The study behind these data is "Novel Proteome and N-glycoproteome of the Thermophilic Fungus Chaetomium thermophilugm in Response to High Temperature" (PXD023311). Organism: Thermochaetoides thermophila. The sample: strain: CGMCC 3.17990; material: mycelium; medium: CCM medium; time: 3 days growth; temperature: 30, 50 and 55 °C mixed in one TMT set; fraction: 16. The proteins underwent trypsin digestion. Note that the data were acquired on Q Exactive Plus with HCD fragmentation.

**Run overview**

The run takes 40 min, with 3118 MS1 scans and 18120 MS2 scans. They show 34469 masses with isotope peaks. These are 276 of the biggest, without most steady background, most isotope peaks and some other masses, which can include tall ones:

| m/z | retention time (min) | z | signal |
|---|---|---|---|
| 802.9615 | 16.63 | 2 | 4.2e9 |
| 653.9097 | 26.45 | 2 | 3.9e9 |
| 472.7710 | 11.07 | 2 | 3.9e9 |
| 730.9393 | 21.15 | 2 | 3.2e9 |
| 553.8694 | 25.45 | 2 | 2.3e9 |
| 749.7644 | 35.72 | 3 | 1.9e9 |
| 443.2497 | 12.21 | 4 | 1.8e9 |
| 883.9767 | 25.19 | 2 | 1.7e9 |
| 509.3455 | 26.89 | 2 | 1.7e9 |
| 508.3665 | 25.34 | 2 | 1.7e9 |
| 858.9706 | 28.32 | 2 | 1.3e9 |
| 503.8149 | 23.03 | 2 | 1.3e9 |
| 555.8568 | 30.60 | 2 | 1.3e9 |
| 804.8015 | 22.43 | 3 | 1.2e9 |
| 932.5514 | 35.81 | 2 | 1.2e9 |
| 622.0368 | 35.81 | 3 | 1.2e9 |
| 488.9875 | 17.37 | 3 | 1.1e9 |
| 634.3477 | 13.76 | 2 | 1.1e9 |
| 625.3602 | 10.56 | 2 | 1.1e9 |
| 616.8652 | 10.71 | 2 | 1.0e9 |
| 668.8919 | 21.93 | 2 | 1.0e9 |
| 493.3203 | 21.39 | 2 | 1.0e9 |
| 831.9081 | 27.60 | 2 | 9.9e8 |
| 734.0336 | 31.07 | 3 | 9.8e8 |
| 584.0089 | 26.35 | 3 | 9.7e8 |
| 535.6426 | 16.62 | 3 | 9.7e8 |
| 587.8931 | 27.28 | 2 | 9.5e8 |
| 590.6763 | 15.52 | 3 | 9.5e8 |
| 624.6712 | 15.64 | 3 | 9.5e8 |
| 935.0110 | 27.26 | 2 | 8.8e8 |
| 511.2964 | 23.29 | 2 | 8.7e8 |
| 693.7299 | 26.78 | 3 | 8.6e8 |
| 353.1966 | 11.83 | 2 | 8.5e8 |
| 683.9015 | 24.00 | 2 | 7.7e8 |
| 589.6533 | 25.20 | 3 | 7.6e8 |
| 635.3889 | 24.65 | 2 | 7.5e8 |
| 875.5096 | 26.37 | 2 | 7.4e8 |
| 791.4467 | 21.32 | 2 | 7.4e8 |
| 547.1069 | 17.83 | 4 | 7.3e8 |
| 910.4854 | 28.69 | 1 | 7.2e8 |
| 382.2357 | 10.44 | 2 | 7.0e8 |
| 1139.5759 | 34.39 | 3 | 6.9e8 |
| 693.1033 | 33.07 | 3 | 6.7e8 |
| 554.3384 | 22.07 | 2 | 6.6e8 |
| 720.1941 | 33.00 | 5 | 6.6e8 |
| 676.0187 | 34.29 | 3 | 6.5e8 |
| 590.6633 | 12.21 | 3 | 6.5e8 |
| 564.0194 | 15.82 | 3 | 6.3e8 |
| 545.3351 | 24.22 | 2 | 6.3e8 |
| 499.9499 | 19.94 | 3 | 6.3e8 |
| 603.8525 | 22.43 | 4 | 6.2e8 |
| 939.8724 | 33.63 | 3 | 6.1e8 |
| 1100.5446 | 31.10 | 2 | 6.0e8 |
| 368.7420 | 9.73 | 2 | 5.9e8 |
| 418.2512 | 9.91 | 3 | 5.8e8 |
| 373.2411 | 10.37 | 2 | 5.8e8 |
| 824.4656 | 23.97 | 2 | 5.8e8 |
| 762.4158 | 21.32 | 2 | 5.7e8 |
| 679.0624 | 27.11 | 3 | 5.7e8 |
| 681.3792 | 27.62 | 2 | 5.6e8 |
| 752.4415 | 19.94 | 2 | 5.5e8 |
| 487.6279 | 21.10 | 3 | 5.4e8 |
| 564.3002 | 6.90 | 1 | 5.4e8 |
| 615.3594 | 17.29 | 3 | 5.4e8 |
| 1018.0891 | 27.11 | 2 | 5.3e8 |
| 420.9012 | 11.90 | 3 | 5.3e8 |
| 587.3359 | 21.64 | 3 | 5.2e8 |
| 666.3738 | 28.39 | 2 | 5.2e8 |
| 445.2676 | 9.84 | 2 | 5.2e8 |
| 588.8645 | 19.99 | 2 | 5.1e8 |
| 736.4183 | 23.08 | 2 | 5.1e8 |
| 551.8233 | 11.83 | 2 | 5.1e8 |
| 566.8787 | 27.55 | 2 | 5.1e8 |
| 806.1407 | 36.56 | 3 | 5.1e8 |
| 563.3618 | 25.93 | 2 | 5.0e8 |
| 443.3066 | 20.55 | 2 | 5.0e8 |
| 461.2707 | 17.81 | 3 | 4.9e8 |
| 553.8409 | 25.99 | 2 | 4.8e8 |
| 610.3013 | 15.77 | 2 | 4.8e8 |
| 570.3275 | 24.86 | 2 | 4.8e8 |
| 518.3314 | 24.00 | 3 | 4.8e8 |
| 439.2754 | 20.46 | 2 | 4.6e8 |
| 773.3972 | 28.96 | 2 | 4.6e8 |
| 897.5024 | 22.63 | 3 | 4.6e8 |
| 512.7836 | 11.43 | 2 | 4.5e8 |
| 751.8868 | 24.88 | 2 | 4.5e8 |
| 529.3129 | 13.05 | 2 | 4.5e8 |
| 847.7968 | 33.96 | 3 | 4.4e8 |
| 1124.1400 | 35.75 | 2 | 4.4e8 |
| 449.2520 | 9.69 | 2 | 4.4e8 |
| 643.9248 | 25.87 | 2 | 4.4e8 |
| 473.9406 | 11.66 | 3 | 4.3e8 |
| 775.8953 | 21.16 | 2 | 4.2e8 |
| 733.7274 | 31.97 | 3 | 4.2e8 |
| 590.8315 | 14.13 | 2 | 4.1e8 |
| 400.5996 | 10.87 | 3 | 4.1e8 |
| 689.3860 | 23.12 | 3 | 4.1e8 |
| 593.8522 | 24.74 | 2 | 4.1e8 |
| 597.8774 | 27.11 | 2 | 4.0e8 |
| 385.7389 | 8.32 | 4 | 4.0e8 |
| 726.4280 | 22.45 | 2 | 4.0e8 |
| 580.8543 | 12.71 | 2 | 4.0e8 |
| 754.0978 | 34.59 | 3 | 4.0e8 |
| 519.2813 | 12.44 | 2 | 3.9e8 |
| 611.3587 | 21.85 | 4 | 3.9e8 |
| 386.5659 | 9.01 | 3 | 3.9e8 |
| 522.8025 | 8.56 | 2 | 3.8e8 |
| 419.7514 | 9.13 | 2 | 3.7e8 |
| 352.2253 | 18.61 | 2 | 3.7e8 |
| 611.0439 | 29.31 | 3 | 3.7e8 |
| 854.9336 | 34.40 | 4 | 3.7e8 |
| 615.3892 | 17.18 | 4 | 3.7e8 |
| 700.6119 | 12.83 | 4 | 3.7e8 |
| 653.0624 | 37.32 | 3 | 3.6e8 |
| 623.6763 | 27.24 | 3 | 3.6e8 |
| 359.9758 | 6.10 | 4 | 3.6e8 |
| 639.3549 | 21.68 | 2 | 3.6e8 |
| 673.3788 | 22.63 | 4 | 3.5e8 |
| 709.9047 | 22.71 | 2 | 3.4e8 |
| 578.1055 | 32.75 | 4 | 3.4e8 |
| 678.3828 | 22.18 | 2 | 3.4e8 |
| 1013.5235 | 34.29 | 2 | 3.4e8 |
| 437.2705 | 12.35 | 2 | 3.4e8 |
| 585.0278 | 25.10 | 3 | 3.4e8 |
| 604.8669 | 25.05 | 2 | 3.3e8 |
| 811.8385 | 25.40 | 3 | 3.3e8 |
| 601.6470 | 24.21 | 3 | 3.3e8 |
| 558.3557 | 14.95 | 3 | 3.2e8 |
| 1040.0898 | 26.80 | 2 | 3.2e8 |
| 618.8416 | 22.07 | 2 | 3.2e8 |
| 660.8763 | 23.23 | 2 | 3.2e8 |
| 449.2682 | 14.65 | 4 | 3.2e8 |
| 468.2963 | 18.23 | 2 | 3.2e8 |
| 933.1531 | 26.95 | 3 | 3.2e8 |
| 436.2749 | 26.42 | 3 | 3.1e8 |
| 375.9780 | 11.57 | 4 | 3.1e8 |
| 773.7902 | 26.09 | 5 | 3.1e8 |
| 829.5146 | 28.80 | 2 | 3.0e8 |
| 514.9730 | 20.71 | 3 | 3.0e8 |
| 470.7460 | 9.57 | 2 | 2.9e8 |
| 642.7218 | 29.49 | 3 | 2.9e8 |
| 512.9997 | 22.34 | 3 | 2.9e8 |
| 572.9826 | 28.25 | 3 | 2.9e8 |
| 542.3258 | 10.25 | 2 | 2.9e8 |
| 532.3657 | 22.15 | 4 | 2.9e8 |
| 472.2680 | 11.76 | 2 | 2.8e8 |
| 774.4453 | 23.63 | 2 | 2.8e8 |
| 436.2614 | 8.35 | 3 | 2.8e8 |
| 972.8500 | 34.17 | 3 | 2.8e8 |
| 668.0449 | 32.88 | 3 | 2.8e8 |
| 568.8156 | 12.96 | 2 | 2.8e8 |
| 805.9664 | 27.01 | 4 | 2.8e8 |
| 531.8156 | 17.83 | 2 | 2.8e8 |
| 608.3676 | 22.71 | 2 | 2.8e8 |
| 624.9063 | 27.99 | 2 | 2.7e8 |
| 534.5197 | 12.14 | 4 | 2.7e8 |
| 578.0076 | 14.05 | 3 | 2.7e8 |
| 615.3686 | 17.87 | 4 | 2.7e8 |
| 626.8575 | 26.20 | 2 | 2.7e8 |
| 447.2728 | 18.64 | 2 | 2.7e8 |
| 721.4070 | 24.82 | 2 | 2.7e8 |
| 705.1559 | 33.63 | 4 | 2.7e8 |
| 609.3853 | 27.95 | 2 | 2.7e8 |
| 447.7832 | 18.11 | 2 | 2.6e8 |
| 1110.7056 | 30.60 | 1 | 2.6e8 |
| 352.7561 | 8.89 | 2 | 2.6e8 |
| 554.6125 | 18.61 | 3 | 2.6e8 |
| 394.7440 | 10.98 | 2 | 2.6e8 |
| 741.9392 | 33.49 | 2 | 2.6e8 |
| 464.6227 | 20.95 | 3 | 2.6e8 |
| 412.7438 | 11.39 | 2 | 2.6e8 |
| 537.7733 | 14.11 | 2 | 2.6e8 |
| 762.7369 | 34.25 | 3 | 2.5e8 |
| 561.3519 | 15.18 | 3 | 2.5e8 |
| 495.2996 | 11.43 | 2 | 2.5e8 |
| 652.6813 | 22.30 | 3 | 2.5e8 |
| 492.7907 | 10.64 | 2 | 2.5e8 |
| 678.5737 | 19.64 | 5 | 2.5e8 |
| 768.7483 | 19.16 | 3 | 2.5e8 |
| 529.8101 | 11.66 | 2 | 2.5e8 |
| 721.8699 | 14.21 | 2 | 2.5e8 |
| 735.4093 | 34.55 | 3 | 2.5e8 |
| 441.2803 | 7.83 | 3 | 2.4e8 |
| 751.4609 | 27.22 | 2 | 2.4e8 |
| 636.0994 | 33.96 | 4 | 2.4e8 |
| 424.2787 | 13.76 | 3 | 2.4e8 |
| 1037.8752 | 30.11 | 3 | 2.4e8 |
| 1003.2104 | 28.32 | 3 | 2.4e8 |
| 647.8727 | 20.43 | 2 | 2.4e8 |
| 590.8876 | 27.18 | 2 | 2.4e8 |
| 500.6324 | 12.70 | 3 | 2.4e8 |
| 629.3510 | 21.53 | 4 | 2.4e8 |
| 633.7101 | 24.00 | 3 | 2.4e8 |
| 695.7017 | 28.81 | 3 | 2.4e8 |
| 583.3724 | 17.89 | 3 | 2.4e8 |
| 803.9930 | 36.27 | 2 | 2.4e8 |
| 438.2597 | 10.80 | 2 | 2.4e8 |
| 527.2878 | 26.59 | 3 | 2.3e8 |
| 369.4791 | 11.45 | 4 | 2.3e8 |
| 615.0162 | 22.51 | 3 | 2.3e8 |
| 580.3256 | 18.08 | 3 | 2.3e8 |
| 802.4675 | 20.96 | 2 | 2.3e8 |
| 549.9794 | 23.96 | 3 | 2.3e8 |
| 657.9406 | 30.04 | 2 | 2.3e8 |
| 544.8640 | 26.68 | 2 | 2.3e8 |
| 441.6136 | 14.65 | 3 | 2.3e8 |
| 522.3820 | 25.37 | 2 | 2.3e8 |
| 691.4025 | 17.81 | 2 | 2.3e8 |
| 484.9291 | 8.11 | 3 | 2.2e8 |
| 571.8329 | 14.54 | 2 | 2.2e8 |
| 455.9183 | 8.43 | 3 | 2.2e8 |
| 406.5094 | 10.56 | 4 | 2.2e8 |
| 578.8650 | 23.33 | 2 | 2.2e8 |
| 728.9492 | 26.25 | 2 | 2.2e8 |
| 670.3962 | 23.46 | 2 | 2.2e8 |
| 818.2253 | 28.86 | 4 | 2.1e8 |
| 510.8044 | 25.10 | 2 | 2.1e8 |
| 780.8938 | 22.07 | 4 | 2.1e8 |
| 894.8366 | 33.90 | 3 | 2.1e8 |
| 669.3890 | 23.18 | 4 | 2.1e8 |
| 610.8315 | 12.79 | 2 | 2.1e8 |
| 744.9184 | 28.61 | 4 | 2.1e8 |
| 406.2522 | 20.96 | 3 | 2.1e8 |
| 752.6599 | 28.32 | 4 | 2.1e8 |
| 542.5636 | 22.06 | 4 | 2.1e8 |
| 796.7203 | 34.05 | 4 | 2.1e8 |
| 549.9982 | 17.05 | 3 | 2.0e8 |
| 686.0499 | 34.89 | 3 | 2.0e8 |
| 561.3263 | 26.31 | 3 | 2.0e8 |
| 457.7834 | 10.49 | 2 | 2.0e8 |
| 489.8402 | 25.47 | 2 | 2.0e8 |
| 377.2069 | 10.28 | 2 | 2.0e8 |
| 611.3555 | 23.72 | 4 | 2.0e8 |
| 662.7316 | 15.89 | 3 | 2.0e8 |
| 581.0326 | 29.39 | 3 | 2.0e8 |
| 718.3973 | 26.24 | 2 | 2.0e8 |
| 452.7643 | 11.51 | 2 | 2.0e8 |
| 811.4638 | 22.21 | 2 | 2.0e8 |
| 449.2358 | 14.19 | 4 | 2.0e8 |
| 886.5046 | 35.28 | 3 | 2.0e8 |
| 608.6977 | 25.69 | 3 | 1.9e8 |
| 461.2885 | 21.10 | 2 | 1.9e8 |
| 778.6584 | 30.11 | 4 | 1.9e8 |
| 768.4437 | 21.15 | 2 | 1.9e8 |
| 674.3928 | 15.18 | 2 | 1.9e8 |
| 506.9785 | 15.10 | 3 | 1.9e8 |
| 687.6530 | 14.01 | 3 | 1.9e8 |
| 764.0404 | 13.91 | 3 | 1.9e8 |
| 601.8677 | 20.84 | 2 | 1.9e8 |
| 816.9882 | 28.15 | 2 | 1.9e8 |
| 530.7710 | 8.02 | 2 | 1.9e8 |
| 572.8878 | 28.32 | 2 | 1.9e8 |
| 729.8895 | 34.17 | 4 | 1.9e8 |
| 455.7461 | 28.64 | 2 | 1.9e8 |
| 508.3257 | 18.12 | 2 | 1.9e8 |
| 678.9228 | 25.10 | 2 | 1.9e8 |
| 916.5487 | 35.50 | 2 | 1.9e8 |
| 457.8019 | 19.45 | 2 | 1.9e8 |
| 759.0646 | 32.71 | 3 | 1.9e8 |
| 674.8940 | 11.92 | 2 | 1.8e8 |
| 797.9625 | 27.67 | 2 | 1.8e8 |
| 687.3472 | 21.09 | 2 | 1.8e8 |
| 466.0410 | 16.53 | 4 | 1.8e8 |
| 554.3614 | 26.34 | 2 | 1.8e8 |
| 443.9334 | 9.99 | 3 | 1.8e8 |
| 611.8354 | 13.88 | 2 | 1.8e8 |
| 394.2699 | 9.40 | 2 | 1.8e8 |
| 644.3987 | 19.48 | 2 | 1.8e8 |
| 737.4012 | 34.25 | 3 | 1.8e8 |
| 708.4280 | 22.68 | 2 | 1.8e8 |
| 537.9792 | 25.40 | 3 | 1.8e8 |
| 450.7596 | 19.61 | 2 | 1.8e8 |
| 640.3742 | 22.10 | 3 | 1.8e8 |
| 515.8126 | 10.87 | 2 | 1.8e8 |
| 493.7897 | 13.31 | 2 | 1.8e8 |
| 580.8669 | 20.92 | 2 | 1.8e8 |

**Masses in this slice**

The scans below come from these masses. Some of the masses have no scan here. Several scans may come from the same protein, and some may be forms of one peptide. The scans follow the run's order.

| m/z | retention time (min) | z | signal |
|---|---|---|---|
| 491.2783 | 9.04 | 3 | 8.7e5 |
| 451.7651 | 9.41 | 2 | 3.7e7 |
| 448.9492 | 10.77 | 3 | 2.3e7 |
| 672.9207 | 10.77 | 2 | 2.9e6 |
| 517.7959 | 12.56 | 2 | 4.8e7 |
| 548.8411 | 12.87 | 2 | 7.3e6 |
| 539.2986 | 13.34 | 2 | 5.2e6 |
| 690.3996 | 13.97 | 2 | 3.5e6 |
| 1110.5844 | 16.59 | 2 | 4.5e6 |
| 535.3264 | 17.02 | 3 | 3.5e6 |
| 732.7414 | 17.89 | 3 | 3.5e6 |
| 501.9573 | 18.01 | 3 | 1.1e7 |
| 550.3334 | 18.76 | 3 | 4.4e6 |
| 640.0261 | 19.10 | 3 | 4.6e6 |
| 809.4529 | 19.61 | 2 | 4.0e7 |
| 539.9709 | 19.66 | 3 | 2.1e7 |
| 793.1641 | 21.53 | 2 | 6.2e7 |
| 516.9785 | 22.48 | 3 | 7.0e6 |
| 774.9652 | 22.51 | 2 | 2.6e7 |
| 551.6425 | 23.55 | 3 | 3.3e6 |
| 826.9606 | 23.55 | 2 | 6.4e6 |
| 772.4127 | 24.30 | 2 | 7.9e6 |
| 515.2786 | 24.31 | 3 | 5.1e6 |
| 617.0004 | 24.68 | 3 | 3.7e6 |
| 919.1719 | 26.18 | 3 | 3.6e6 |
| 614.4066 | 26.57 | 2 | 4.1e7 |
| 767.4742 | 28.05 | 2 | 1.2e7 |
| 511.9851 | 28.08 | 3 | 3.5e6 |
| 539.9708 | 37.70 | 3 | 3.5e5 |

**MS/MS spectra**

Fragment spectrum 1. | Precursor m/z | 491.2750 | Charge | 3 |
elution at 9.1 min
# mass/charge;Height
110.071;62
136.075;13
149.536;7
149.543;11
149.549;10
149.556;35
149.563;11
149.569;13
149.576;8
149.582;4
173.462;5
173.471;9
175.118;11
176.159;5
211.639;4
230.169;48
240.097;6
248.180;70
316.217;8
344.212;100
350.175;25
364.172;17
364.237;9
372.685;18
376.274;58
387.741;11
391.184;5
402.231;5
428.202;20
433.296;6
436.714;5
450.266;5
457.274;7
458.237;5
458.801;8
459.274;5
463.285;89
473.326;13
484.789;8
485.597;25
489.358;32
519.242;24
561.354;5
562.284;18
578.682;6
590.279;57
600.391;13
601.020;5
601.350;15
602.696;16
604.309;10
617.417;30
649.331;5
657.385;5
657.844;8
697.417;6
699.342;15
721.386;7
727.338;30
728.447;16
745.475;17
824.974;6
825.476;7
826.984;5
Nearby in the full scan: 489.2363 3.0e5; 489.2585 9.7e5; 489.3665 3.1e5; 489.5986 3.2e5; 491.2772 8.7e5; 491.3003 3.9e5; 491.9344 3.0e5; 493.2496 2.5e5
Fragment matches: 376.27 y(1) | 489.36 y(2) | 617.42 y(3) | 745.48 y(4) | 519.24 b(2) | 590.28 b(3) | 727.34 b(4) | 364.17 b(4)++ | 428.20 b(5)++ | 600.39 y(3)-NH3 | 728.45 y(4)-NH3 | 562.28 a(3) | 699.34 a(4) | 485.60 p-NH3+++ | 110.07 imm. H | 230.17 tag ion
Matches:
- [TMT6plex]-C[Carbamidomethyl]Q[Deamidated]AHQQLK[TMT6plex] | very strong

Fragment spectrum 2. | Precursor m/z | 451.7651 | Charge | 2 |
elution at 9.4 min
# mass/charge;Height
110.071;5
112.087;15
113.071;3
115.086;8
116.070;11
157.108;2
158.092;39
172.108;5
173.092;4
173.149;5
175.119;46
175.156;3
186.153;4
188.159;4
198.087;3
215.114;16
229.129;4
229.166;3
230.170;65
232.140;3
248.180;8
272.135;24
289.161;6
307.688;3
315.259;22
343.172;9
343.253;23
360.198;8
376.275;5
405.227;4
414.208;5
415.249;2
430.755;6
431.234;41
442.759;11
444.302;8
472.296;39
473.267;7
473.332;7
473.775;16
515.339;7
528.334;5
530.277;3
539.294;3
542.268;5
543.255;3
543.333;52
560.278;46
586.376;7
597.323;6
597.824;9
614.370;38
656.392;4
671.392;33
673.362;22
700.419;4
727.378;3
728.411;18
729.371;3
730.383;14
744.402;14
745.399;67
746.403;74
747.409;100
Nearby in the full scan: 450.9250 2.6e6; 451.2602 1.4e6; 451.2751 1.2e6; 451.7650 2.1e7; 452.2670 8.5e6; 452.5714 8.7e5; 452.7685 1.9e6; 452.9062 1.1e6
Fragment matches: 175.12 y(1) | 232.14 y(2) | 289.16 y(3) | 360.20 y(4) | 431.23 y(5) | 560.28 y(6) | 343.25 b(1) | 472.30 b(2) | 543.33 b(3) | 614.37 b(4) | 671.39 b(5) | 728.41 b(6) | 157.11 y(1)-H2O | 158.09 y(1)-NH3 | 215.11 y(2)-NH3 | 272.14 y(3)-NH3 | 343.17 y(4)-NH3 | 414.21 y(5)-NH3 | 542.27 y(6)-H2O | 543.26 y(6)-NH3 | 315.26 a(1) | 444.30 a(2) | 515.34 a(3) | 586.38 a(4) | 700.42 a(6) | 442.76 p-H2O++ | 112.09 imm. R-NH3 | 230.17 tag ion
Matches:
- [TMT6plex]-IEAAGGR | very strong

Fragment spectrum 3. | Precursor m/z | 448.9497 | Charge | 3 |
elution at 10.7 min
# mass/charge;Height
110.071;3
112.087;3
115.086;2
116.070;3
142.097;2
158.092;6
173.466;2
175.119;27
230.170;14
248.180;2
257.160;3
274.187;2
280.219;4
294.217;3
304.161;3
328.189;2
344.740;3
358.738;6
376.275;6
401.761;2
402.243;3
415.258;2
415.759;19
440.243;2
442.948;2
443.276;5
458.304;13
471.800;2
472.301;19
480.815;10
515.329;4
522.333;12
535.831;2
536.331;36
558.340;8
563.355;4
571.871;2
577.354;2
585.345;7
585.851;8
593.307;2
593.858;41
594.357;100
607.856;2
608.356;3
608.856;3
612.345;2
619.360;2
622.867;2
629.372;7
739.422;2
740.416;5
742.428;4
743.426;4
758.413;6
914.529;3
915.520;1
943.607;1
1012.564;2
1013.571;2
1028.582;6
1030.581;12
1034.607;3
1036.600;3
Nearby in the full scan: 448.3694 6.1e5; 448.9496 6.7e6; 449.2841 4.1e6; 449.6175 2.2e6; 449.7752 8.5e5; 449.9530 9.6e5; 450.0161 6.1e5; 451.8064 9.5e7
Fragment matches: 175.12 y(1) | 274.19 y(2) | 402.24 y(3) | 515.33 y(4) | 629.37 y(5) | 758.41 y(6) | 294.22 b(1)++ | 358.74 b(2)++ | 415.76 b(3)++ | 472.30 b(4)++ | 536.33 b(5)++ | 158.09 y(1)-NH3 | 257.16 y(2)-NH3 | 612.35 y(5)-NH3 | 577.35 b(6)-NH3++ | 442.95 p-H2O+++ | 443.28 p-NH3+++ | 112.09 imm. R-NH3 | 230.17 tag ion
Matches:
- [TMT6plex]-K[TMT6plex]ENLQVR | very strong

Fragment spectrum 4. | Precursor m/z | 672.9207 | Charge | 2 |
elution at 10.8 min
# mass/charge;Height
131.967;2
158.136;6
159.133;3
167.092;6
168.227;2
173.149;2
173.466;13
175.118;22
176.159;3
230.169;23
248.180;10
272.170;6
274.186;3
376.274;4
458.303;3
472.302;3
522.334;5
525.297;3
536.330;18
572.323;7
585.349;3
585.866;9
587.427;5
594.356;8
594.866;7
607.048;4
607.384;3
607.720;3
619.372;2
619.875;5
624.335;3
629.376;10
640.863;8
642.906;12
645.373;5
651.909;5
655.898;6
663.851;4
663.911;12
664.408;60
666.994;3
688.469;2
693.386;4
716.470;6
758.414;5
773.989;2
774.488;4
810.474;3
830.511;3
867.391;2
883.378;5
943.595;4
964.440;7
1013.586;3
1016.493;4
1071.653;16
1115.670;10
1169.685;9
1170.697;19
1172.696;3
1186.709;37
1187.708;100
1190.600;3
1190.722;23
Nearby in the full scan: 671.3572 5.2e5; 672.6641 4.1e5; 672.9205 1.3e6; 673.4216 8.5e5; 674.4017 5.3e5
Same neutral mass as scan 3, at another charge and at about the same time. Shared peaks include scan 3's b(4)++, b(5)++, y(1), y(2), y(5) and y(6).
Fragment matches: 175.12 y(1) | 274.19 y(2) | 629.38 y(5) | 758.41 y(6) | 587.43 b(1) | 716.47 b(2) | 830.51 b(3) | 943.60 b(4) | 472.30 b(4)++ | 1071.65 b(5) | 536.33 b(5)++ | 585.87 b(6)++ | 688.47 a(2) | 663.91 p-H2O++ | 664.41 p-NH3++ | 230.17 tag ion
Matches:
- [TMT6plex]-K[TMT6plex]ENLQVR | very strong

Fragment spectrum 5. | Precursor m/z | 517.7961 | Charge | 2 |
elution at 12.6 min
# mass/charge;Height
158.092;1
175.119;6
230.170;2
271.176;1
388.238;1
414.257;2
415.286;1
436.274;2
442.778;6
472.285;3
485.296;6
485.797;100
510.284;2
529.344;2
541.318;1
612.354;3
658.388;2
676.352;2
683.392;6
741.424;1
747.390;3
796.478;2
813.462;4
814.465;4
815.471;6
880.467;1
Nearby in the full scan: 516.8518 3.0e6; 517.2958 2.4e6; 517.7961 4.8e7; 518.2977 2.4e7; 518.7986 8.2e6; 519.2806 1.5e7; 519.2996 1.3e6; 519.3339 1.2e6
Fragment matches: 175.12 y(1) | 529.34 y(5) | 658.39 y(6) | 676.35 b(4) | 747.39 b(5) | 158.09 y(1)-NH3 | 271.18 y(2)-NH3 | 541.32 b(3)-CH4SO | 612.35 b(4)-CH4SO | 683.39 b(5)-CH4SO | 796.48 b(6)-CH4SO | 485.80 p-CH4SO++ | 230.17 tag ion
Matches:
- [TMT6plex]-M[Oxidation]EVAALR | strong

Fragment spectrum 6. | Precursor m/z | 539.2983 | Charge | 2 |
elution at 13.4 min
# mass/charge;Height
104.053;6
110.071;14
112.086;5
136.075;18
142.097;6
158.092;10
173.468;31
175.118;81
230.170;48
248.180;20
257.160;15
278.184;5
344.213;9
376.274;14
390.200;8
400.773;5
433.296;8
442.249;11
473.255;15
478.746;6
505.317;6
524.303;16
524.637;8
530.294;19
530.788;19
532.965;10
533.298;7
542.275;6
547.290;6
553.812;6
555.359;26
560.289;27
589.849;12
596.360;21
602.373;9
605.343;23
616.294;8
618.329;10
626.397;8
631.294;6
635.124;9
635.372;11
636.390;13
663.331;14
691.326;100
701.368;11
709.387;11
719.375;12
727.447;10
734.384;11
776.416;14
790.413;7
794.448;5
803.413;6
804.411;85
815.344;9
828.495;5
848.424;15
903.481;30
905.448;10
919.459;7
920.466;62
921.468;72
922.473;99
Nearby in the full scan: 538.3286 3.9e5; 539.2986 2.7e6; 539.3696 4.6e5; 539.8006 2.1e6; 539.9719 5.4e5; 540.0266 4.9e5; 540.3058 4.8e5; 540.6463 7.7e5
Fragment matches: 175.12 y(1) | 605.34 y(5) | 734.38 y(6) | 344.21 b(1) | 473.26 b(2) | 560.29 b(3) | 691.33 b(4) | 804.41 b(5) | 903.48 b(6) | 158.09 y(1)-NH3 | 257.16 y(2)-NH3 | 542.28 b(3)-H2O | 663.33 a(4) | 776.42 a(5) | 530.29 p-H2O++ | 530.79 p-NH3++ | 104.05 imm. M | 112.09 imm. R-NH3 | 230.17 tag ion
Matches:
- [TMT6plex]-NESMIVR | very strong
Probably mixed in: [TMT6plex]-ESTATATTAPVIAR, charge 3, m/z 539.97; its peaks: 547.29 b(3) | 555.36 y(5) | 618.33 b(4) | 626.40 y(6) | 719.38 b(5) | 727.45 y(7) | 790.41 b(6) | 828.50 y(8)

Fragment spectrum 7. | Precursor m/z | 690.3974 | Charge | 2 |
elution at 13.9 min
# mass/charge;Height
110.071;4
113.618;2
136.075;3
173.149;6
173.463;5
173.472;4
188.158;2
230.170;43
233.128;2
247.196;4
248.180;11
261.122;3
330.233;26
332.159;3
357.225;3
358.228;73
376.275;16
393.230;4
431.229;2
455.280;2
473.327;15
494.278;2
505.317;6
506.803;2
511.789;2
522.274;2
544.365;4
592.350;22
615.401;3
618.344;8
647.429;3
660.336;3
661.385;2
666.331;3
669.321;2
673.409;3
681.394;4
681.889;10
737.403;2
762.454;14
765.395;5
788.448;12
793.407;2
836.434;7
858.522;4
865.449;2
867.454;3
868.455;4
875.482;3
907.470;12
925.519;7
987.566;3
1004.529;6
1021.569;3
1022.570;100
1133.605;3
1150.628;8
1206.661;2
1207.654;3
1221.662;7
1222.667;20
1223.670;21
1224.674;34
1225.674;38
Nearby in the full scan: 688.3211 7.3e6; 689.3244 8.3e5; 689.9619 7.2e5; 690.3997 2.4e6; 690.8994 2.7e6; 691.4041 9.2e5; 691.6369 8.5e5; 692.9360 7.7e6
Fragment matches: 376.28 y(1) | 473.33 y(2) | 544.37 y(3) | 615.40 y(4) | 858.52 y(7) | 987.57 y(8) | 393.23 b(1) | 522.27 b(2) | 666.33 b(4) | 765.40 b(5) | 836.43 b(6) | 907.47 b(7) | 1004.53 b(8) | 737.40 a(5) | 681.39 p-H2O++ | 681.89 p-NH3++ | 136.08 imm. Y | 230.17 tag ion
Matches:
- [TMT6plex]-YESGVAAPK[TMT6plex] | strong
Probably mixed in: [TMT6plex]-QPYAVSEK[TMT6plex], charge 2, m/z 690.40; its peaks: 455.28 b(2) | 505.32 y(2) | 592.35 y(3) | 618.34 b(3) | 762.45 y(5) | 788.45 b(5) | 875.48 b(6) | 925.52 y(6) | 1022.57 y(7)

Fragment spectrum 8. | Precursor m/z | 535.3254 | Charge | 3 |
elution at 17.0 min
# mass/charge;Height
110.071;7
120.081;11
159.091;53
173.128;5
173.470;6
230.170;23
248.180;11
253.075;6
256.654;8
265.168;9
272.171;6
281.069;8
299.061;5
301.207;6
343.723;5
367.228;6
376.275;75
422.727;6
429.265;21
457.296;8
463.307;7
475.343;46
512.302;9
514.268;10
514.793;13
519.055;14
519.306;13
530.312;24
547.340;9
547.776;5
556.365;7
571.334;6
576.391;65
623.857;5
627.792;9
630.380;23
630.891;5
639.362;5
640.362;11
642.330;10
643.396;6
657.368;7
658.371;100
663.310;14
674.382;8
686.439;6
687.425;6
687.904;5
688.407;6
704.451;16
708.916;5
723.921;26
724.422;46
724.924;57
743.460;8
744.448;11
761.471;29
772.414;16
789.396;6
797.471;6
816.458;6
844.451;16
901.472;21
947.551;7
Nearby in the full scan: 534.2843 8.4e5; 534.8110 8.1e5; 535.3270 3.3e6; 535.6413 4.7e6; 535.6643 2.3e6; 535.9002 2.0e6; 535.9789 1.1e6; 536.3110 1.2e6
Fragment matches: 376.28 y(1) | 463.31 y(2) | 576.39 y(3) | 514.79 b(4)++ | 571.33 b(5)++ | 230.17 tag ion
Matches:
- [TMT6plex]-DK[TMT6plex]YYLSK[TMT6plex] | weak
Probably mixed in: [TMT6plex]-AQTQWGQTVK[TMT6plex], charge 3, m/z 535.64; its peaks: 429.27 b(2) | 475.34 y(2) | 530.31 b(3) | 658.37 b(4) | 704.45 y(4) | 761.47 y(5) | 844.45 b(5) | 901.47 b(6) | 947.55 y(6)

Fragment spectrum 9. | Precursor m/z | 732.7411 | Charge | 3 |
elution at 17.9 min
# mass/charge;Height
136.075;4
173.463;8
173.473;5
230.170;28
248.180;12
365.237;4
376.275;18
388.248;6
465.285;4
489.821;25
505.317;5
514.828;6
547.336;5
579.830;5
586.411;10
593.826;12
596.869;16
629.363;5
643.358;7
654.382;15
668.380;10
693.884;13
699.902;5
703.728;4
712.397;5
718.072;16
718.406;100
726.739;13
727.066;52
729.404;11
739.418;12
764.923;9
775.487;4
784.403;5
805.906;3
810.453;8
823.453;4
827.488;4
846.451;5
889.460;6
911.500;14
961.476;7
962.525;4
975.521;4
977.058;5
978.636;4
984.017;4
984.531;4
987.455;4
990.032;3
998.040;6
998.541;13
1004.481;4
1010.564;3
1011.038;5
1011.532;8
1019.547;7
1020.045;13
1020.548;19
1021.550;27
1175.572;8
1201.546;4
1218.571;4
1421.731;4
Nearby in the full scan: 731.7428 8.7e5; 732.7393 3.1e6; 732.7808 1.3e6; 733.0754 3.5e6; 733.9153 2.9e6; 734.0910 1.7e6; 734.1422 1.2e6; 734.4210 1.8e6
Fragment matches: 376.28 y(1) | 505.32 y(2) | 668.38 y(3) | 739.42 y(4) | 810.45 y(5) | 911.50 y(6) | 1010.56 y(7) | 1421.73 y(11) | 775.49 b(3) | 388.25 b(3)++ | 465.29 b(5)++ | 593.83 b(7)++ | 643.36 b(8)++ | 693.88 b(9)++ | 729.40 b(10)++ | 764.92 b(11)++ | 846.45 b(12)++ | 726.74 p-H2O+++ | 727.07 p-NH3+++ | 136.08 imm. Y | 230.17 tag ion
Matches:
- [TMT6plex]-GK[TMT6plex]MPGPC[Carbamidomethyl]VTAAYEK[TMT6plex] | very strong

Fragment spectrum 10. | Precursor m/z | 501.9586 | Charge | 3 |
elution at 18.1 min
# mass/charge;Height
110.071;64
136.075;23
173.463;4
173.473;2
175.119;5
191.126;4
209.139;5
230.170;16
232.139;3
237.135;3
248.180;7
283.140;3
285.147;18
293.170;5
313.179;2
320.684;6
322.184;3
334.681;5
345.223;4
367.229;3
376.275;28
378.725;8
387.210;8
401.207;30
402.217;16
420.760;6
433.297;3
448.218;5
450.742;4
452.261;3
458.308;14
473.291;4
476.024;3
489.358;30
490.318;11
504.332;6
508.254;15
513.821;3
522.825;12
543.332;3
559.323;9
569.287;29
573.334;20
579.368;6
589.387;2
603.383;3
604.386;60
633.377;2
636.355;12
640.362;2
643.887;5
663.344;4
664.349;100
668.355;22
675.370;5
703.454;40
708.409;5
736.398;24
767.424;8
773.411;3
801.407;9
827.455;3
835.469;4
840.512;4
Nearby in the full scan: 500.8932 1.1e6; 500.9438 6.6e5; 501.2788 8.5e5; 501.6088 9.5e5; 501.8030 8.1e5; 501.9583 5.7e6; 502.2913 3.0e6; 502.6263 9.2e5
Fragment matches: 376.28 y(1) | 489.36 y(2) | 604.39 y(3) | 703.45 y(4) | 840.51 y(5) | 420.76 y(5)++ | 402.22 b(2) | 664.35 b(4) | 801.41 b(5) | 401.21 b(5)++ | 450.74 b(6)++ | 508.25 b(7)++ | 473.29 a(3) | 636.36 a(4) | 773.41 a(5) | 209.14 int HV-CO | 237.14 int HV | 110.07 imm. H | 136.08 imm. Y | 230.17 tag ion
Matches:
- [TMT6plex]-GDVYHVDLK[TMT6plex] | very strong

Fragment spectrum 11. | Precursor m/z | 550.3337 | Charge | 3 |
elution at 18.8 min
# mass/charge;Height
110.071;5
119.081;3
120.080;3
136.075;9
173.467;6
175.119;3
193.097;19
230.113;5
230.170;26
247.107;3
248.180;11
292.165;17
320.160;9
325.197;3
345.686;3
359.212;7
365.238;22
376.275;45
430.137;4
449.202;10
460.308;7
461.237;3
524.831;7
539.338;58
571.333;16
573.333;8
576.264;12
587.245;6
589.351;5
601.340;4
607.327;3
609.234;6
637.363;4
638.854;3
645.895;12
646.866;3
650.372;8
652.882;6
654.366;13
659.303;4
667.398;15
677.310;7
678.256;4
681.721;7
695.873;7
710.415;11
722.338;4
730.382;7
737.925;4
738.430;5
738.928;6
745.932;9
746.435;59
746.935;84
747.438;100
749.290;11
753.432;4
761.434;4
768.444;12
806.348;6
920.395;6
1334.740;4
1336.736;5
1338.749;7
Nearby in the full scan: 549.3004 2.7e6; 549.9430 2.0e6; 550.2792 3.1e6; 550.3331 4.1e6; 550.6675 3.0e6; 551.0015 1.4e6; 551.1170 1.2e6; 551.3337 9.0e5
Fragment matches: 376.28 y(1) | 460.31 y(3)++ | 524.83 y(4)++ | 589.35 y(5)++ | 645.90 y(6)++ | 359.21 b(1) | 601.34 b(3) | 730.38 b(4) | 637.36 b(6)++ | 230.17 tag ion
Matches:
- [TMT6plex]-EIEEWK[TMT6plex]K[TMT6plex] | strong

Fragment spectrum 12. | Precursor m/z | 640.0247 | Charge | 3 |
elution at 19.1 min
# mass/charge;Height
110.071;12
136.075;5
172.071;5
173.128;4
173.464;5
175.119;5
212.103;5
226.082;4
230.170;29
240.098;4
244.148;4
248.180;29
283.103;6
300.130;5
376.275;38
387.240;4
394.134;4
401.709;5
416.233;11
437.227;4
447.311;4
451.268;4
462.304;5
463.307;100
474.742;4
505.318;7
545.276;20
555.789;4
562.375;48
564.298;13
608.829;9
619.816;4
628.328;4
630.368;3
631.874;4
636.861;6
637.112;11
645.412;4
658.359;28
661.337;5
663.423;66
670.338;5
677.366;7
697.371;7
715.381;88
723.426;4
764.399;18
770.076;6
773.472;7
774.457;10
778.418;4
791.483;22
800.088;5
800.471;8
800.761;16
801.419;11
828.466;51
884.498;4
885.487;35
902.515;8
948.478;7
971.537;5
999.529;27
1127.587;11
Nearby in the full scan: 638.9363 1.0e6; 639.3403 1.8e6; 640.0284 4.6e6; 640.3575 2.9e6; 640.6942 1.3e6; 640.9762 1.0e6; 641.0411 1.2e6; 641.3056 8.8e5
Fragment matches: 376.28 y(1) | 463.31 y(2) | 562.38 y(3) | 663.42 y(4) | 791.48 y(5) | 416.23 b(2) | 545.28 b(3) | 658.36 b(4) | 715.38 b(5) | 828.47 b(6) | 885.49 b(7) | 999.53 b(8) | 1127.59 b(9) | 645.41 y(4)-H2O | 773.47 y(5)-H2O | 774.46 y(5)-NH3 | 387.24 y(5)-H2O++ | 902.52 y(6)-NH3 | 451.27 y(6)-H2O++ | 697.37 b(5)-H2O | 630.37 a(4) | 800.47 a(6) | 971.54 a(8) | 172.07 int GN | 300.13 int GNQ | 230.17 tag ion
Matches:
- [TMT6plex]-ADELGLGNQQTVSK[TMT6plex] | very strong

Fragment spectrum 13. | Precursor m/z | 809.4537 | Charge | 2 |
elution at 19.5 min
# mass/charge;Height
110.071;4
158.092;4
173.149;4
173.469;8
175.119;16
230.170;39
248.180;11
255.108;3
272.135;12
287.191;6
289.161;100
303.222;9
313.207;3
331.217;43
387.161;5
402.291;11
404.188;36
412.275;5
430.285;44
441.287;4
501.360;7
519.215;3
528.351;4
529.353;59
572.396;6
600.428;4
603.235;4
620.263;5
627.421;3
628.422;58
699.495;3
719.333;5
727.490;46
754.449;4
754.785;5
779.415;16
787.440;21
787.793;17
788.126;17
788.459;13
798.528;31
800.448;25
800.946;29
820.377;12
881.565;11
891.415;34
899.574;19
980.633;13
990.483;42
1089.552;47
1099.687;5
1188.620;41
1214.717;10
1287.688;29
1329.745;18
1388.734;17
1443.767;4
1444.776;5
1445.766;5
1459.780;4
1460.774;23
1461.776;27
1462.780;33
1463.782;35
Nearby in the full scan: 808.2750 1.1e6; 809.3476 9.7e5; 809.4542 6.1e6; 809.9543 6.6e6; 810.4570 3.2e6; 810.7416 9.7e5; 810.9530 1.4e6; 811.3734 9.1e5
Fragment matches: 175.12 y(1) | 289.16 y(2) | 404.19 y(3) | 519.22 y(4) | 620.26 y(5) | 719.33 y(6) | 820.38 y(7) | 891.42 y(8) | 990.48 y(9) | 1089.55 y(10) | 1188.62 y(11) | 1287.69 y(12) | 331.22 b(1) | 430.29 b(2) | 529.35 b(3) | 628.42 b(4) | 727.49 b(5) | 798.53 b(6) | 899.57 b(7) | 1099.69 b(9) | 1214.72 b(10) | 1329.75 b(11) | 158.09 y(1)-NH3 | 272.14 y(2)-NH3 | 387.16 y(3)-NH3 | 603.24 y(5)-NH3 | 412.28 b(2)-H2O | 881.57 b(7)-H2O | 980.63 b(8)-H2O | 303.22 a(1) | 402.29 a(2) | 501.36 a(3) | 600.43 a(4) | 699.50 a(5) | 800.45 p-H2O++ | 800.95 p-NH3++ | 230.17 tag ion
Matches:
- [TMT6plex]-TVVVVATVTDDNR | very strong

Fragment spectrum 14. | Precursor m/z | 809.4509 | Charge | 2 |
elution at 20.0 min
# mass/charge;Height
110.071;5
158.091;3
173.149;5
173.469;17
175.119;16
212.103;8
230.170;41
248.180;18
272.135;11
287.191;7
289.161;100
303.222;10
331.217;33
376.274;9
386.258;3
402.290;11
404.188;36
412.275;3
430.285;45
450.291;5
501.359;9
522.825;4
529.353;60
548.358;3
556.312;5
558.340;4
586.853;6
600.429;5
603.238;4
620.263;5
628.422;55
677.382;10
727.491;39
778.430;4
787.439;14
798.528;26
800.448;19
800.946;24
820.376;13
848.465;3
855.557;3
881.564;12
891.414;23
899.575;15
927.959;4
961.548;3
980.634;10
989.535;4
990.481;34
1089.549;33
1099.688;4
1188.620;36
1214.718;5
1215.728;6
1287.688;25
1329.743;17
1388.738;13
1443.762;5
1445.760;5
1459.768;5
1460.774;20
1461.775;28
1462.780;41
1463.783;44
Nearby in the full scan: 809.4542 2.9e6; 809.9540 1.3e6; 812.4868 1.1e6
The same precursor as scan 13. Recurring here: that scan's y(3), y(5), y(7), y(8), y(9), y(10), y(11) and y(12).
Fragment matches: 175.12 y(1) | 289.16 y(2) | 404.19 y(3) | 620.26 y(5) | 820.38 y(7) | 891.41 y(8) | 990.48 y(9) | 1089.55 y(10) | 1188.62 y(11) | 1287.69 y(12) | 331.22 b(1) | 430.29 b(2) | 529.35 b(3) | 628.42 b(4) | 727.49 b(5) | 798.53 b(6) | 899.58 b(7) | 1099.69 b(9) | 1214.72 b(10) | 1329.74 b(11) | 158.09 y(1)-NH3 | 272.14 y(2)-NH3 | 603.24 y(5)-NH3 | 412.28 b(2)-H2O | 881.56 b(7)-H2O | 980.63 b(8)-H2O | 303.22 a(1) | 402.29 a(2) | 501.36 a(3) | 600.43 a(4) | 800.45 p-H2O++ | 800.95 p-NH3++ | 230.17 tag ion | 1215.73 b(10) iso1
Matches:
- [TMT6plex]-TVVVVATVTDDNR | very strong

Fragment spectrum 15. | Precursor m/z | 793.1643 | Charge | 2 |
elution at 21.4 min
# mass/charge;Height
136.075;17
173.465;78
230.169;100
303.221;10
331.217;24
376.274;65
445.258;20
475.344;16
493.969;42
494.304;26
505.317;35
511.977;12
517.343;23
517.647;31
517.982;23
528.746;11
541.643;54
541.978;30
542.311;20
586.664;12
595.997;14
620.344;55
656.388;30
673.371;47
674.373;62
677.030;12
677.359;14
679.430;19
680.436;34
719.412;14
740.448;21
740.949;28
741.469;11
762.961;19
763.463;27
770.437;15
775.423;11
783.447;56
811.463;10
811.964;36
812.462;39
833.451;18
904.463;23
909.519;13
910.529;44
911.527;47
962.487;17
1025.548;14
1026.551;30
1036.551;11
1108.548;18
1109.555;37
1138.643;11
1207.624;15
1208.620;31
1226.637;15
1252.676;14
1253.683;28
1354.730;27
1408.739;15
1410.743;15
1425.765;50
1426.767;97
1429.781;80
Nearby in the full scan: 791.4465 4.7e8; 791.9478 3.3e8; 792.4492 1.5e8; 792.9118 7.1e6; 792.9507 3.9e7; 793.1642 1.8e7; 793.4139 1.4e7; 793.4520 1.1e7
Fragment matches: nothing assigned
Matches: none found

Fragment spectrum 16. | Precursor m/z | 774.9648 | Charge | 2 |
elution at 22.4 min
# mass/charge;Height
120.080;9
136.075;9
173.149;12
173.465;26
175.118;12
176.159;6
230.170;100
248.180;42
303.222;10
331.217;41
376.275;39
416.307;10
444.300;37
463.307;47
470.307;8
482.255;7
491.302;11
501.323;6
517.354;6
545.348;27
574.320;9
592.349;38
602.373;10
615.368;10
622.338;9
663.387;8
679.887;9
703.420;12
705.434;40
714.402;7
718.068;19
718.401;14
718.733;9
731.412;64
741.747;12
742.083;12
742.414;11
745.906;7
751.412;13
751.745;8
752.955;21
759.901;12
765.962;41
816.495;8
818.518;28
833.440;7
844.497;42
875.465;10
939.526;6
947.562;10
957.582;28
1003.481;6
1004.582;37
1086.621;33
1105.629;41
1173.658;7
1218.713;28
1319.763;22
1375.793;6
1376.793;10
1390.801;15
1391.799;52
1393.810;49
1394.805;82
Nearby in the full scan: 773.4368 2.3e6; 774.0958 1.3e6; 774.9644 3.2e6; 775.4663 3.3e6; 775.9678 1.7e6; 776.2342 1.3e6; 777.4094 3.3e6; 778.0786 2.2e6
Fragment matches: 376.28 y(1) | 463.31 y(2) | 592.35 y(3) | 705.43 y(4) | 818.52 y(5) | 947.56 y(6) | 1004.58 y(7) | 1105.63 y(8) | 1218.71 y(9) | 331.22 b(1) | 444.30 b(2) | 545.35 b(3) | 602.37 b(4) | 731.41 b(5) | 844.50 b(6) | 957.58 b(7) | 1086.62 b(8) | 1173.66 b(9) | 303.22 a(1) | 416.31 a(2) | 517.35 a(3) | 703.42 a(5) | 765.96 p-H2O++ | 230.17 tag ion
Matches:
- [TMT6plex]-TLTGEIIESK[TMT6plex] | very strong

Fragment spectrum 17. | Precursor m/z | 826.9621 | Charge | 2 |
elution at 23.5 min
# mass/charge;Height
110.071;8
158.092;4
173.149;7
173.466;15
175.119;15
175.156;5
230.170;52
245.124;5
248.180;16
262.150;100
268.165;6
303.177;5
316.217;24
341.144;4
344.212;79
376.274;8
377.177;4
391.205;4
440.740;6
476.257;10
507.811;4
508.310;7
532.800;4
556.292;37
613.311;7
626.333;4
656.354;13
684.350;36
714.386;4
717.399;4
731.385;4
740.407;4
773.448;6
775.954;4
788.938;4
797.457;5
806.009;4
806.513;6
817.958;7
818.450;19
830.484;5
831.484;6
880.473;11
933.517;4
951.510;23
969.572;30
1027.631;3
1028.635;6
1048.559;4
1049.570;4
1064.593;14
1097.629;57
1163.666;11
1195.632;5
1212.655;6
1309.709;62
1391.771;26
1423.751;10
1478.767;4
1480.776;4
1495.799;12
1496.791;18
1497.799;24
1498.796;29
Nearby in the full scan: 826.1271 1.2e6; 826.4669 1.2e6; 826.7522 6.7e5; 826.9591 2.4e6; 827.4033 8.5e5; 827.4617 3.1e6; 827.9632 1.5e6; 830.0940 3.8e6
Fragment matches: 175.12 y(1) | 262.15 y(2) | 377.18 y(3) | 773.45 y(7) | 969.57 y(9) | 1097.63 y(11) | 1212.66 y(12) | 1309.71 y(13) | 344.21 b(1) | 556.29 b(3) | 613.31 b(4) | 684.35 b(5) | 880.47 b(7) | 951.51 b(8) | 1064.59 b(9) | 1163.67 b(10) | 1391.77 b(12) | 158.09 y(1)-NH3 | 245.12 y(2)-NH3 | 1195.63 y(12)-NH3 | 316.22 a(1) | 656.35 a(5) | 817.96 p-H2O++ | 818.45 p-NH3++ | 268.17 int APV | 341.14 int PDGA | 230.17 tag ion
Matches:
- [TMT6plex]-NPDGAPVALVIDSR | very strong

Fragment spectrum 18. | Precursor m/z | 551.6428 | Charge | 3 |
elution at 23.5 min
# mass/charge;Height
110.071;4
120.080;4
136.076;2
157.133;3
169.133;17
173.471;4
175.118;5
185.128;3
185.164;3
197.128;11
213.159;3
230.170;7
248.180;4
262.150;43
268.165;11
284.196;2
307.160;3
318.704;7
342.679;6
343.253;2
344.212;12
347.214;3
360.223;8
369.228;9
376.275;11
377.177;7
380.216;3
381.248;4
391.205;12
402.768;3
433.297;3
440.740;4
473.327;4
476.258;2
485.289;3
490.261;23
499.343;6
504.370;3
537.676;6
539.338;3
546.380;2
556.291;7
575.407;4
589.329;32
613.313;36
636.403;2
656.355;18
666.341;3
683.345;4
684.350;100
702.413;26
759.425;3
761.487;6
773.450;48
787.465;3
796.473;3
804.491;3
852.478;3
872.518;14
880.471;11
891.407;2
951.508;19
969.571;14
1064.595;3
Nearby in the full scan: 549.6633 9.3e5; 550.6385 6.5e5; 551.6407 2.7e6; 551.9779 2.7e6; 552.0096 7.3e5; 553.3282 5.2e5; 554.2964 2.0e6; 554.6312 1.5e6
The same neutral mass as scan 17, at another charge and at about the same time. Recurring here: scan 17's b(7), b(8), b(9), y(1), y(2), y(3), y(7) and y(9).
Fragment matches: 175.12 y(1) | 262.15 y(2) | 377.18 y(3) | 490.26 y(4) | 589.33 y(5) | 702.41 y(6) | 773.45 y(7) | 872.52 y(8) | 969.57 y(9) | 485.29 y(9)++ | 344.21 b(1) | 556.29 b(3) | 613.31 b(4) | 684.35 b(5) | 880.47 b(7) | 951.51 b(8) | 1064.60 b(9) | 666.34 b(5)-H2O | 656.36 a(5) | 852.48 a(7) | 157.13 int AL-CO | 169.13 int PV-CO | 185.13 int AL | 185.16 int LV-CO | 197.13 int PV | 213.16 int LV | 268.17 int APV | 284.20 int VAL | 381.25 int PVAL | 230.17 tag ion
Matches:
- [TMT6plex]-NPDGAPVALVIDSR | very strong

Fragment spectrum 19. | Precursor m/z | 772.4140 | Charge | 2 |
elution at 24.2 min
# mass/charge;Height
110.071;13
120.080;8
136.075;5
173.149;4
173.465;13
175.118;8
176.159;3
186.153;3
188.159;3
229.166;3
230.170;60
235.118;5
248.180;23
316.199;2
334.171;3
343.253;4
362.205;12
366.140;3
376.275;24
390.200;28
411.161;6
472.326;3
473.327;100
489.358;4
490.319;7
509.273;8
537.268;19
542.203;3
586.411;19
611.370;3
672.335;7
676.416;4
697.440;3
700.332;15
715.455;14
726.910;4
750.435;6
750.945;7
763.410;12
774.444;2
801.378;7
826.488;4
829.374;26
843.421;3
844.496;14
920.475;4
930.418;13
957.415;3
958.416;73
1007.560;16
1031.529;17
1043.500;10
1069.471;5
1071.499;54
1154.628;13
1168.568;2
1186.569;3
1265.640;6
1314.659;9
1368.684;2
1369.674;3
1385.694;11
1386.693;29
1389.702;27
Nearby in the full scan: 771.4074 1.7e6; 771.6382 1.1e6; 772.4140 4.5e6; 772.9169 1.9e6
Fragment matches: 376.28 y(1) | 473.33 y(2) | 586.41 y(3) | 715.46 y(4) | 844.50 y(5) | 1007.56 y(6) | 1154.63 y(7) | 390.20 b(1) | 537.27 b(2) | 700.33 b(3) | 829.37 b(4) | 958.42 b(5) | 1071.50 b(6) | 697.44 y(4)-H2O | 826.49 y(5)-H2O | 362.21 a(1) | 509.27 a(2) | 672.34 a(3) | 801.38 a(4) | 930.42 a(5) | 1043.50 a(6) | 763.41 p-H2O++ | 120.08 imm. F | 136.08 imm. Y | 230.17 tag ion
Matches:
- [TMT6plex]-C[Carbamidomethyl]FYEELPK[TMT6plex] | very strong

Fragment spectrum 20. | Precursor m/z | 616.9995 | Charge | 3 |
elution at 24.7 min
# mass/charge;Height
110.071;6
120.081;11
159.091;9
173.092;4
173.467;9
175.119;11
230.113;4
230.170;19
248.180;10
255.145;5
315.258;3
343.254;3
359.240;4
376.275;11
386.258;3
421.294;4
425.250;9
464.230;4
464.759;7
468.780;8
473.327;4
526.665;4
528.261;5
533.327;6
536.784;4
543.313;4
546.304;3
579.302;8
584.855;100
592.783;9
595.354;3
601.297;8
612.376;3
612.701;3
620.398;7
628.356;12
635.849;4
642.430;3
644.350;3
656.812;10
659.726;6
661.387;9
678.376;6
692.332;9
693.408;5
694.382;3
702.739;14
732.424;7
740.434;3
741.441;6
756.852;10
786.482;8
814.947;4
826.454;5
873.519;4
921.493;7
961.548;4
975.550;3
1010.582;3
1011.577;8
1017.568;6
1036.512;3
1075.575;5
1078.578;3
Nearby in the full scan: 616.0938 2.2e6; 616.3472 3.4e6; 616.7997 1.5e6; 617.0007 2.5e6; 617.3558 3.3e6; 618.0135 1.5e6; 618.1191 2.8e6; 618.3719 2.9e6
Fragment matches: 175.12 y(1) | 579.30 y(4) | 678.38 y(5) | 921.49 y(8) | 1036.51 y(9) | 464.76 b(6)++ | 536.78 b(8)++ | 635.85 b(10)++ | 528.26 b(8)-NH3++ | 120.08 imm. F | 159.09 imm. W | 230.17 tag ion
Matches:
- [TMT6plex]-RLNAEDGSVVWAFR | strong
Probably mixed in: [TMT6plex]-VGFQATGSSGSGILLAR, charge 3, m/z 617.35; its peaks: 359.24 y(3) | 386.26 b(2) | 533.33 b(3) | 642.43 y(6) | 661.39 b(4) | 732.42 b(5) | 786.48 y(8) | 873.52 y(9) | 1017.57 y(11)

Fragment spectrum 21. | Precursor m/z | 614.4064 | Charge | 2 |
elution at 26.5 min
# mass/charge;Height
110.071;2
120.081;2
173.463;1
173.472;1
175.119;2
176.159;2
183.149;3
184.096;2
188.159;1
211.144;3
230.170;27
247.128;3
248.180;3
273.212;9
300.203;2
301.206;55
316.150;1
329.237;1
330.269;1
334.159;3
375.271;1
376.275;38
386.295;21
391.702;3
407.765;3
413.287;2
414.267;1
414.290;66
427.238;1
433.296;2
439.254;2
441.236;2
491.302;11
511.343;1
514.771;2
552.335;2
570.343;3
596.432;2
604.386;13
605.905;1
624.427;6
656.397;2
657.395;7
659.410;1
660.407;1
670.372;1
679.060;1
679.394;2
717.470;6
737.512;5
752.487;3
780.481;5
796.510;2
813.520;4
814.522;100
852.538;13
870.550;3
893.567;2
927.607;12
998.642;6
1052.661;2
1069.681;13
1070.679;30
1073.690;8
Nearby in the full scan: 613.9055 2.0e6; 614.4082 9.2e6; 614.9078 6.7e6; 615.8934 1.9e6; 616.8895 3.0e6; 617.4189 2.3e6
Fragment matches: 376.28 y(1) | 491.30 y(2) | 604.39 y(3) | 717.47 y(4) | 814.52 y(5) | 407.77 y(5)++ | 927.61 y(6) | 301.21 b(1) | 414.29 b(2) | 511.34 b(3) | 624.43 b(4) | 737.51 b(5) | 852.54 b(6) | 796.51 y(5)-H2O | 273.21 a(1) | 386.30 a(2) | 596.43 a(4) | 183.15 int IP-CO | 211.14 int IP | 439.25 int PLLD | 230.17 tag ion
Matches:
- [TMT6plex]-AIPLLDK[TMT6plex] | very strong

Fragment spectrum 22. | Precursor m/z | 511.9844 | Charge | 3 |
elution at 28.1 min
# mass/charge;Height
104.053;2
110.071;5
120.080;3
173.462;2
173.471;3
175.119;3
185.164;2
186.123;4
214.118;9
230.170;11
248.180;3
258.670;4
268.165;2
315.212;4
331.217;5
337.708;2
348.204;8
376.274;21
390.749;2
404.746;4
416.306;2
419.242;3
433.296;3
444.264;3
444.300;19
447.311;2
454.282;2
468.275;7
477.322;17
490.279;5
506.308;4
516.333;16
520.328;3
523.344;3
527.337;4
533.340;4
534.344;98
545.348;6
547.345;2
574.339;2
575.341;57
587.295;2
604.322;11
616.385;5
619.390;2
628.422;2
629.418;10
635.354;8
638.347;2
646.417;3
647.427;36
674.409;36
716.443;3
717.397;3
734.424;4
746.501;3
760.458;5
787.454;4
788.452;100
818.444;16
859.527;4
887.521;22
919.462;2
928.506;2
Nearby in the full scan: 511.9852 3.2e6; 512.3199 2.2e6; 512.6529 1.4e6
Fragment matches: 376.27 y(1) | 477.32 y(2) | 534.34 y(3) | 647.43 y(4) | 746.50 y(5) | 331.22 b(1) | 444.30 b(2) | 575.34 b(3) | 674.41 b(4) | 788.45 b(5) | 887.52 b(6) | 516.33 y(3)-H2O | 258.67 y(3)-H2O++ | 629.42 y(4)-H2O | 315.21 y(4)-H2O++ | 416.31 a(2) | 547.35 a(3) | 646.42 a(4) | 760.46 a(5) | 859.53 a(6) | 506.31 p-NH3+++ | 186.12 int VN-CO | 214.12 int VN | 104.05 imm. M | 230.17 tag ion
Matches:
- [TMT6plex]-TLMVNVLGTK[TMT6plex] | very strong

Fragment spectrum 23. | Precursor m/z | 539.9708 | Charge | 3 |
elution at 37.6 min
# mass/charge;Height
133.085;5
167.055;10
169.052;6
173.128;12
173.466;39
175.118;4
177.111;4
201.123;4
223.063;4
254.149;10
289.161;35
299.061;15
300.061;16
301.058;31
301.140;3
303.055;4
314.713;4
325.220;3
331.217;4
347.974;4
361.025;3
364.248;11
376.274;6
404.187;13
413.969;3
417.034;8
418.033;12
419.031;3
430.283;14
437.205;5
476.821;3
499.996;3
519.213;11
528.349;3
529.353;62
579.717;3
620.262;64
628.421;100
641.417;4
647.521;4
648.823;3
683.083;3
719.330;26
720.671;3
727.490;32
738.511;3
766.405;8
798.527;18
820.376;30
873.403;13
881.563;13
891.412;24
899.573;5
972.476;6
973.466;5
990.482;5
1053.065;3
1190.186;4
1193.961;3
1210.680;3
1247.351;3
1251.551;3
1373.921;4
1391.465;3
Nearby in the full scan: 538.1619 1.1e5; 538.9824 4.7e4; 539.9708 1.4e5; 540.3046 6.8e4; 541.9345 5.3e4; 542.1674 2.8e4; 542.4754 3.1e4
The same neutral mass as scan 13, at another charge, but 18 min later. Recurring here: scan 13's y(2), y(3), y(4), y(5), y(6), y(7), y(8) and y(9).
Fragment matches: 175.12 y(1) | 289.16 y(2) | 404.19 y(3) | 519.21 y(4) | 620.26 y(5) | 719.33 y(6) | 820.38 y(7) | 891.41 y(8) | 990.48 y(9) | 331.22 b(1) | 430.28 b(2) | 529.35 b(3) | 628.42 b(4) | 727.49 b(5) | 798.53 b(6) | 899.57 b(7) | 873.40 y(8)-H2O | 437.21 y(8)-H2O++ | 972.48 y(9)-H2O | 881.56 b(7)-H2O | 173.13 int TV-CO | 201.12 int TV
Matches:
- [TMT6plex]-TVVVVATVTDDNR | very strong

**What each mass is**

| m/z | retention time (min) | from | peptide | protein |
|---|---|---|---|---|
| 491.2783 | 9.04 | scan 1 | [TMT6plex]-C[Carbamidomethyl]Q[Deamidated]AHQQLK[TMT6plex] | Uncharacterized protein (G0SHA3) |
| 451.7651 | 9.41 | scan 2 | [TMT6plex]-IEAAGGR | Ribosomal protein L18-like protein (G0S9B5) |
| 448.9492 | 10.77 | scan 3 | [TMT6plex]-K[TMT6plex]ENLQVR | Uncharacterized protein (G0SHA3) |
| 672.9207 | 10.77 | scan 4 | [TMT6plex]-K[TMT6plex]ENLQVR | Uncharacterized protein (G0SHA3) |
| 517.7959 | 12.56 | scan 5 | [TMT6plex]-M[Oxidation]EVAALR | Ribosomal protein L18-like protein (G0S9B5) |
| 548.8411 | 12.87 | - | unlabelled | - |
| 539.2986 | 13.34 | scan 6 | [TMT6plex]-NESMIVR | 5'-3' exoribonuclease 1 (G0S7R0) |
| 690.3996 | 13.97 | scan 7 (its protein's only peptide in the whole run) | [TMT6plex]-YESGVAAPK[TMT6plex] | POM33 (rests on one peptide) |
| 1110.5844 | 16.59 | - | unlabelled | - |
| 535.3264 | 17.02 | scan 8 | [TMT6plex]-DK[TMT6plex]YYLSK[TMT6plex] (uncertain) | 5'-3' exoribonuclease 1 (G0S7R0), if the peptide is right |
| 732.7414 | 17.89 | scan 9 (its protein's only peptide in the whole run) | [TMT6plex]-GK[TMT6plex]MPGPC[Carbamidomethyl]VTAAYEK[TMT6plex] | adenine phosphoribosyltransferase (G0SCX6) (rests on one peptide) |
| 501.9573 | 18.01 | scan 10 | [TMT6plex]-GDVYHVDLK[TMT6plex] | ER membrane protein complex subunit 1 (G0S1S9) |
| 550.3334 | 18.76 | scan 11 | [TMT6plex]-EIEEWK[TMT6plex]K[TMT6plex] | 5'-3' exoribonuclease 1 (G0S7R0) |
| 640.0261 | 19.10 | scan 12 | [TMT6plex]-ADELGLGNQQTVSK[TMT6plex] | 5'-3' exoribonuclease 1 (G0S7R0) |
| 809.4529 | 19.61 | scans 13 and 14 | [TMT6plex]-TVVVVATVTDDNR | Ribosomal protein L18-like protein (G0S9B5) |
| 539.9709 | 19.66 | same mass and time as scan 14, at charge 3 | [TMT6plex]-TVVVVATVTDDNR | Ribosomal protein L18-like protein (G0S9B5) |
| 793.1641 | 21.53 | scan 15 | unlabelled | - |
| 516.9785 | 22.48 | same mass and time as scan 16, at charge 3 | [TMT6plex]-TLTGEIIESK[TMT6plex] | ER membrane protein complex subunit 1 (G0S1S9) |
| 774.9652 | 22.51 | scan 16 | [TMT6plex]-TLTGEIIESK[TMT6plex] | ER membrane protein complex subunit 1 (G0S1S9) |
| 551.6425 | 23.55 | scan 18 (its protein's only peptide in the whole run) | [TMT6plex]-NPDGAPVALVIDSR | Aspartyl-tRNA synthetase-like protein (G0SF50) (rests on one peptide) |
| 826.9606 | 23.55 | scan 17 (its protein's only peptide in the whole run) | [TMT6plex]-NPDGAPVALVIDSR | Aspartyl-tRNA synthetase-like protein (G0SF50) (rests on one peptide) |
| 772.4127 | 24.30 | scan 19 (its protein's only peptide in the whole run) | [TMT6plex]-C[Carbamidomethyl]FYEELPK[TMT6plex] | GOLD domain-containing protein (G0S9A5) (rests on one peptide) |
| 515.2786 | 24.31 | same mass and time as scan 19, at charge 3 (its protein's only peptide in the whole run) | [TMT6plex]-C[Carbamidomethyl]FYEELPK[TMT6plex] | GOLD domain-containing protein (G0S9A5) (rests on one peptide) |
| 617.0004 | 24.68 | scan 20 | [TMT6plex]-RLNAEDGSVVWAFR | ER membrane protein complex subunit 1 (G0S1S9) |
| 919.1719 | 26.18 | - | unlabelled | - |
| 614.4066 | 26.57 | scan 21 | [TMT6plex]-AIPLLDK[TMT6plex] | Uncharacterized protein (G0SHA3) |
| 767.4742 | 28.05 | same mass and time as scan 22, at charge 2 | [TMT6plex]-TLMVNVLGTK[TMT6plex] | ER membrane protein complex subunit 1 (G0S1S9) |
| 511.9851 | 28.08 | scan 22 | [TMT6plex]-TLMVNVLGTK[TMT6plex] | ER membrane protein complex subunit 1 (G0S1S9) |
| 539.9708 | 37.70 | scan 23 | [TMT6plex]-TVVVVATVTDDNR | Ribosomal protein L18-like protein (G0S9B5) |

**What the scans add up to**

- Scans 1, 3, 4 and 21: 3 peptides of Uncharacterized protein (CTHT_0069290, G0SHA3, Chaetomium thermophilum). These scans cover residues 22-28, 43-50 and 274-280 of its 479 residues.
- Scans 2, 5, 13, 14 and 23: 3 peptides of Ribosomal protein L18-like protein (CTHT_0045230, G0S9B5, Chaetomium thermophilum). These scans cover residues 107-119, 126-132 and 141-147 of its 213 residues.
- Scans 6, 11 and 12: 3 peptides of 5'-3' exoribonuclease 1 (CTHT_0028500, G0S7R0, Chaetomium thermophilum). These scans cover residues 759-765, 827-833 and 1118-1131 of its 1461 residues. Scan 8 may belong here too.
- Scans 10, 16, 20 and 22: 4 peptides of ER membrane protein complex subunit 1 (CTHT_0014680, G0S1S9, Chaetomium thermophilum). These scans cover residues 734-747, 829-838, 878-886 and 1143-1152 of its 1567 residues.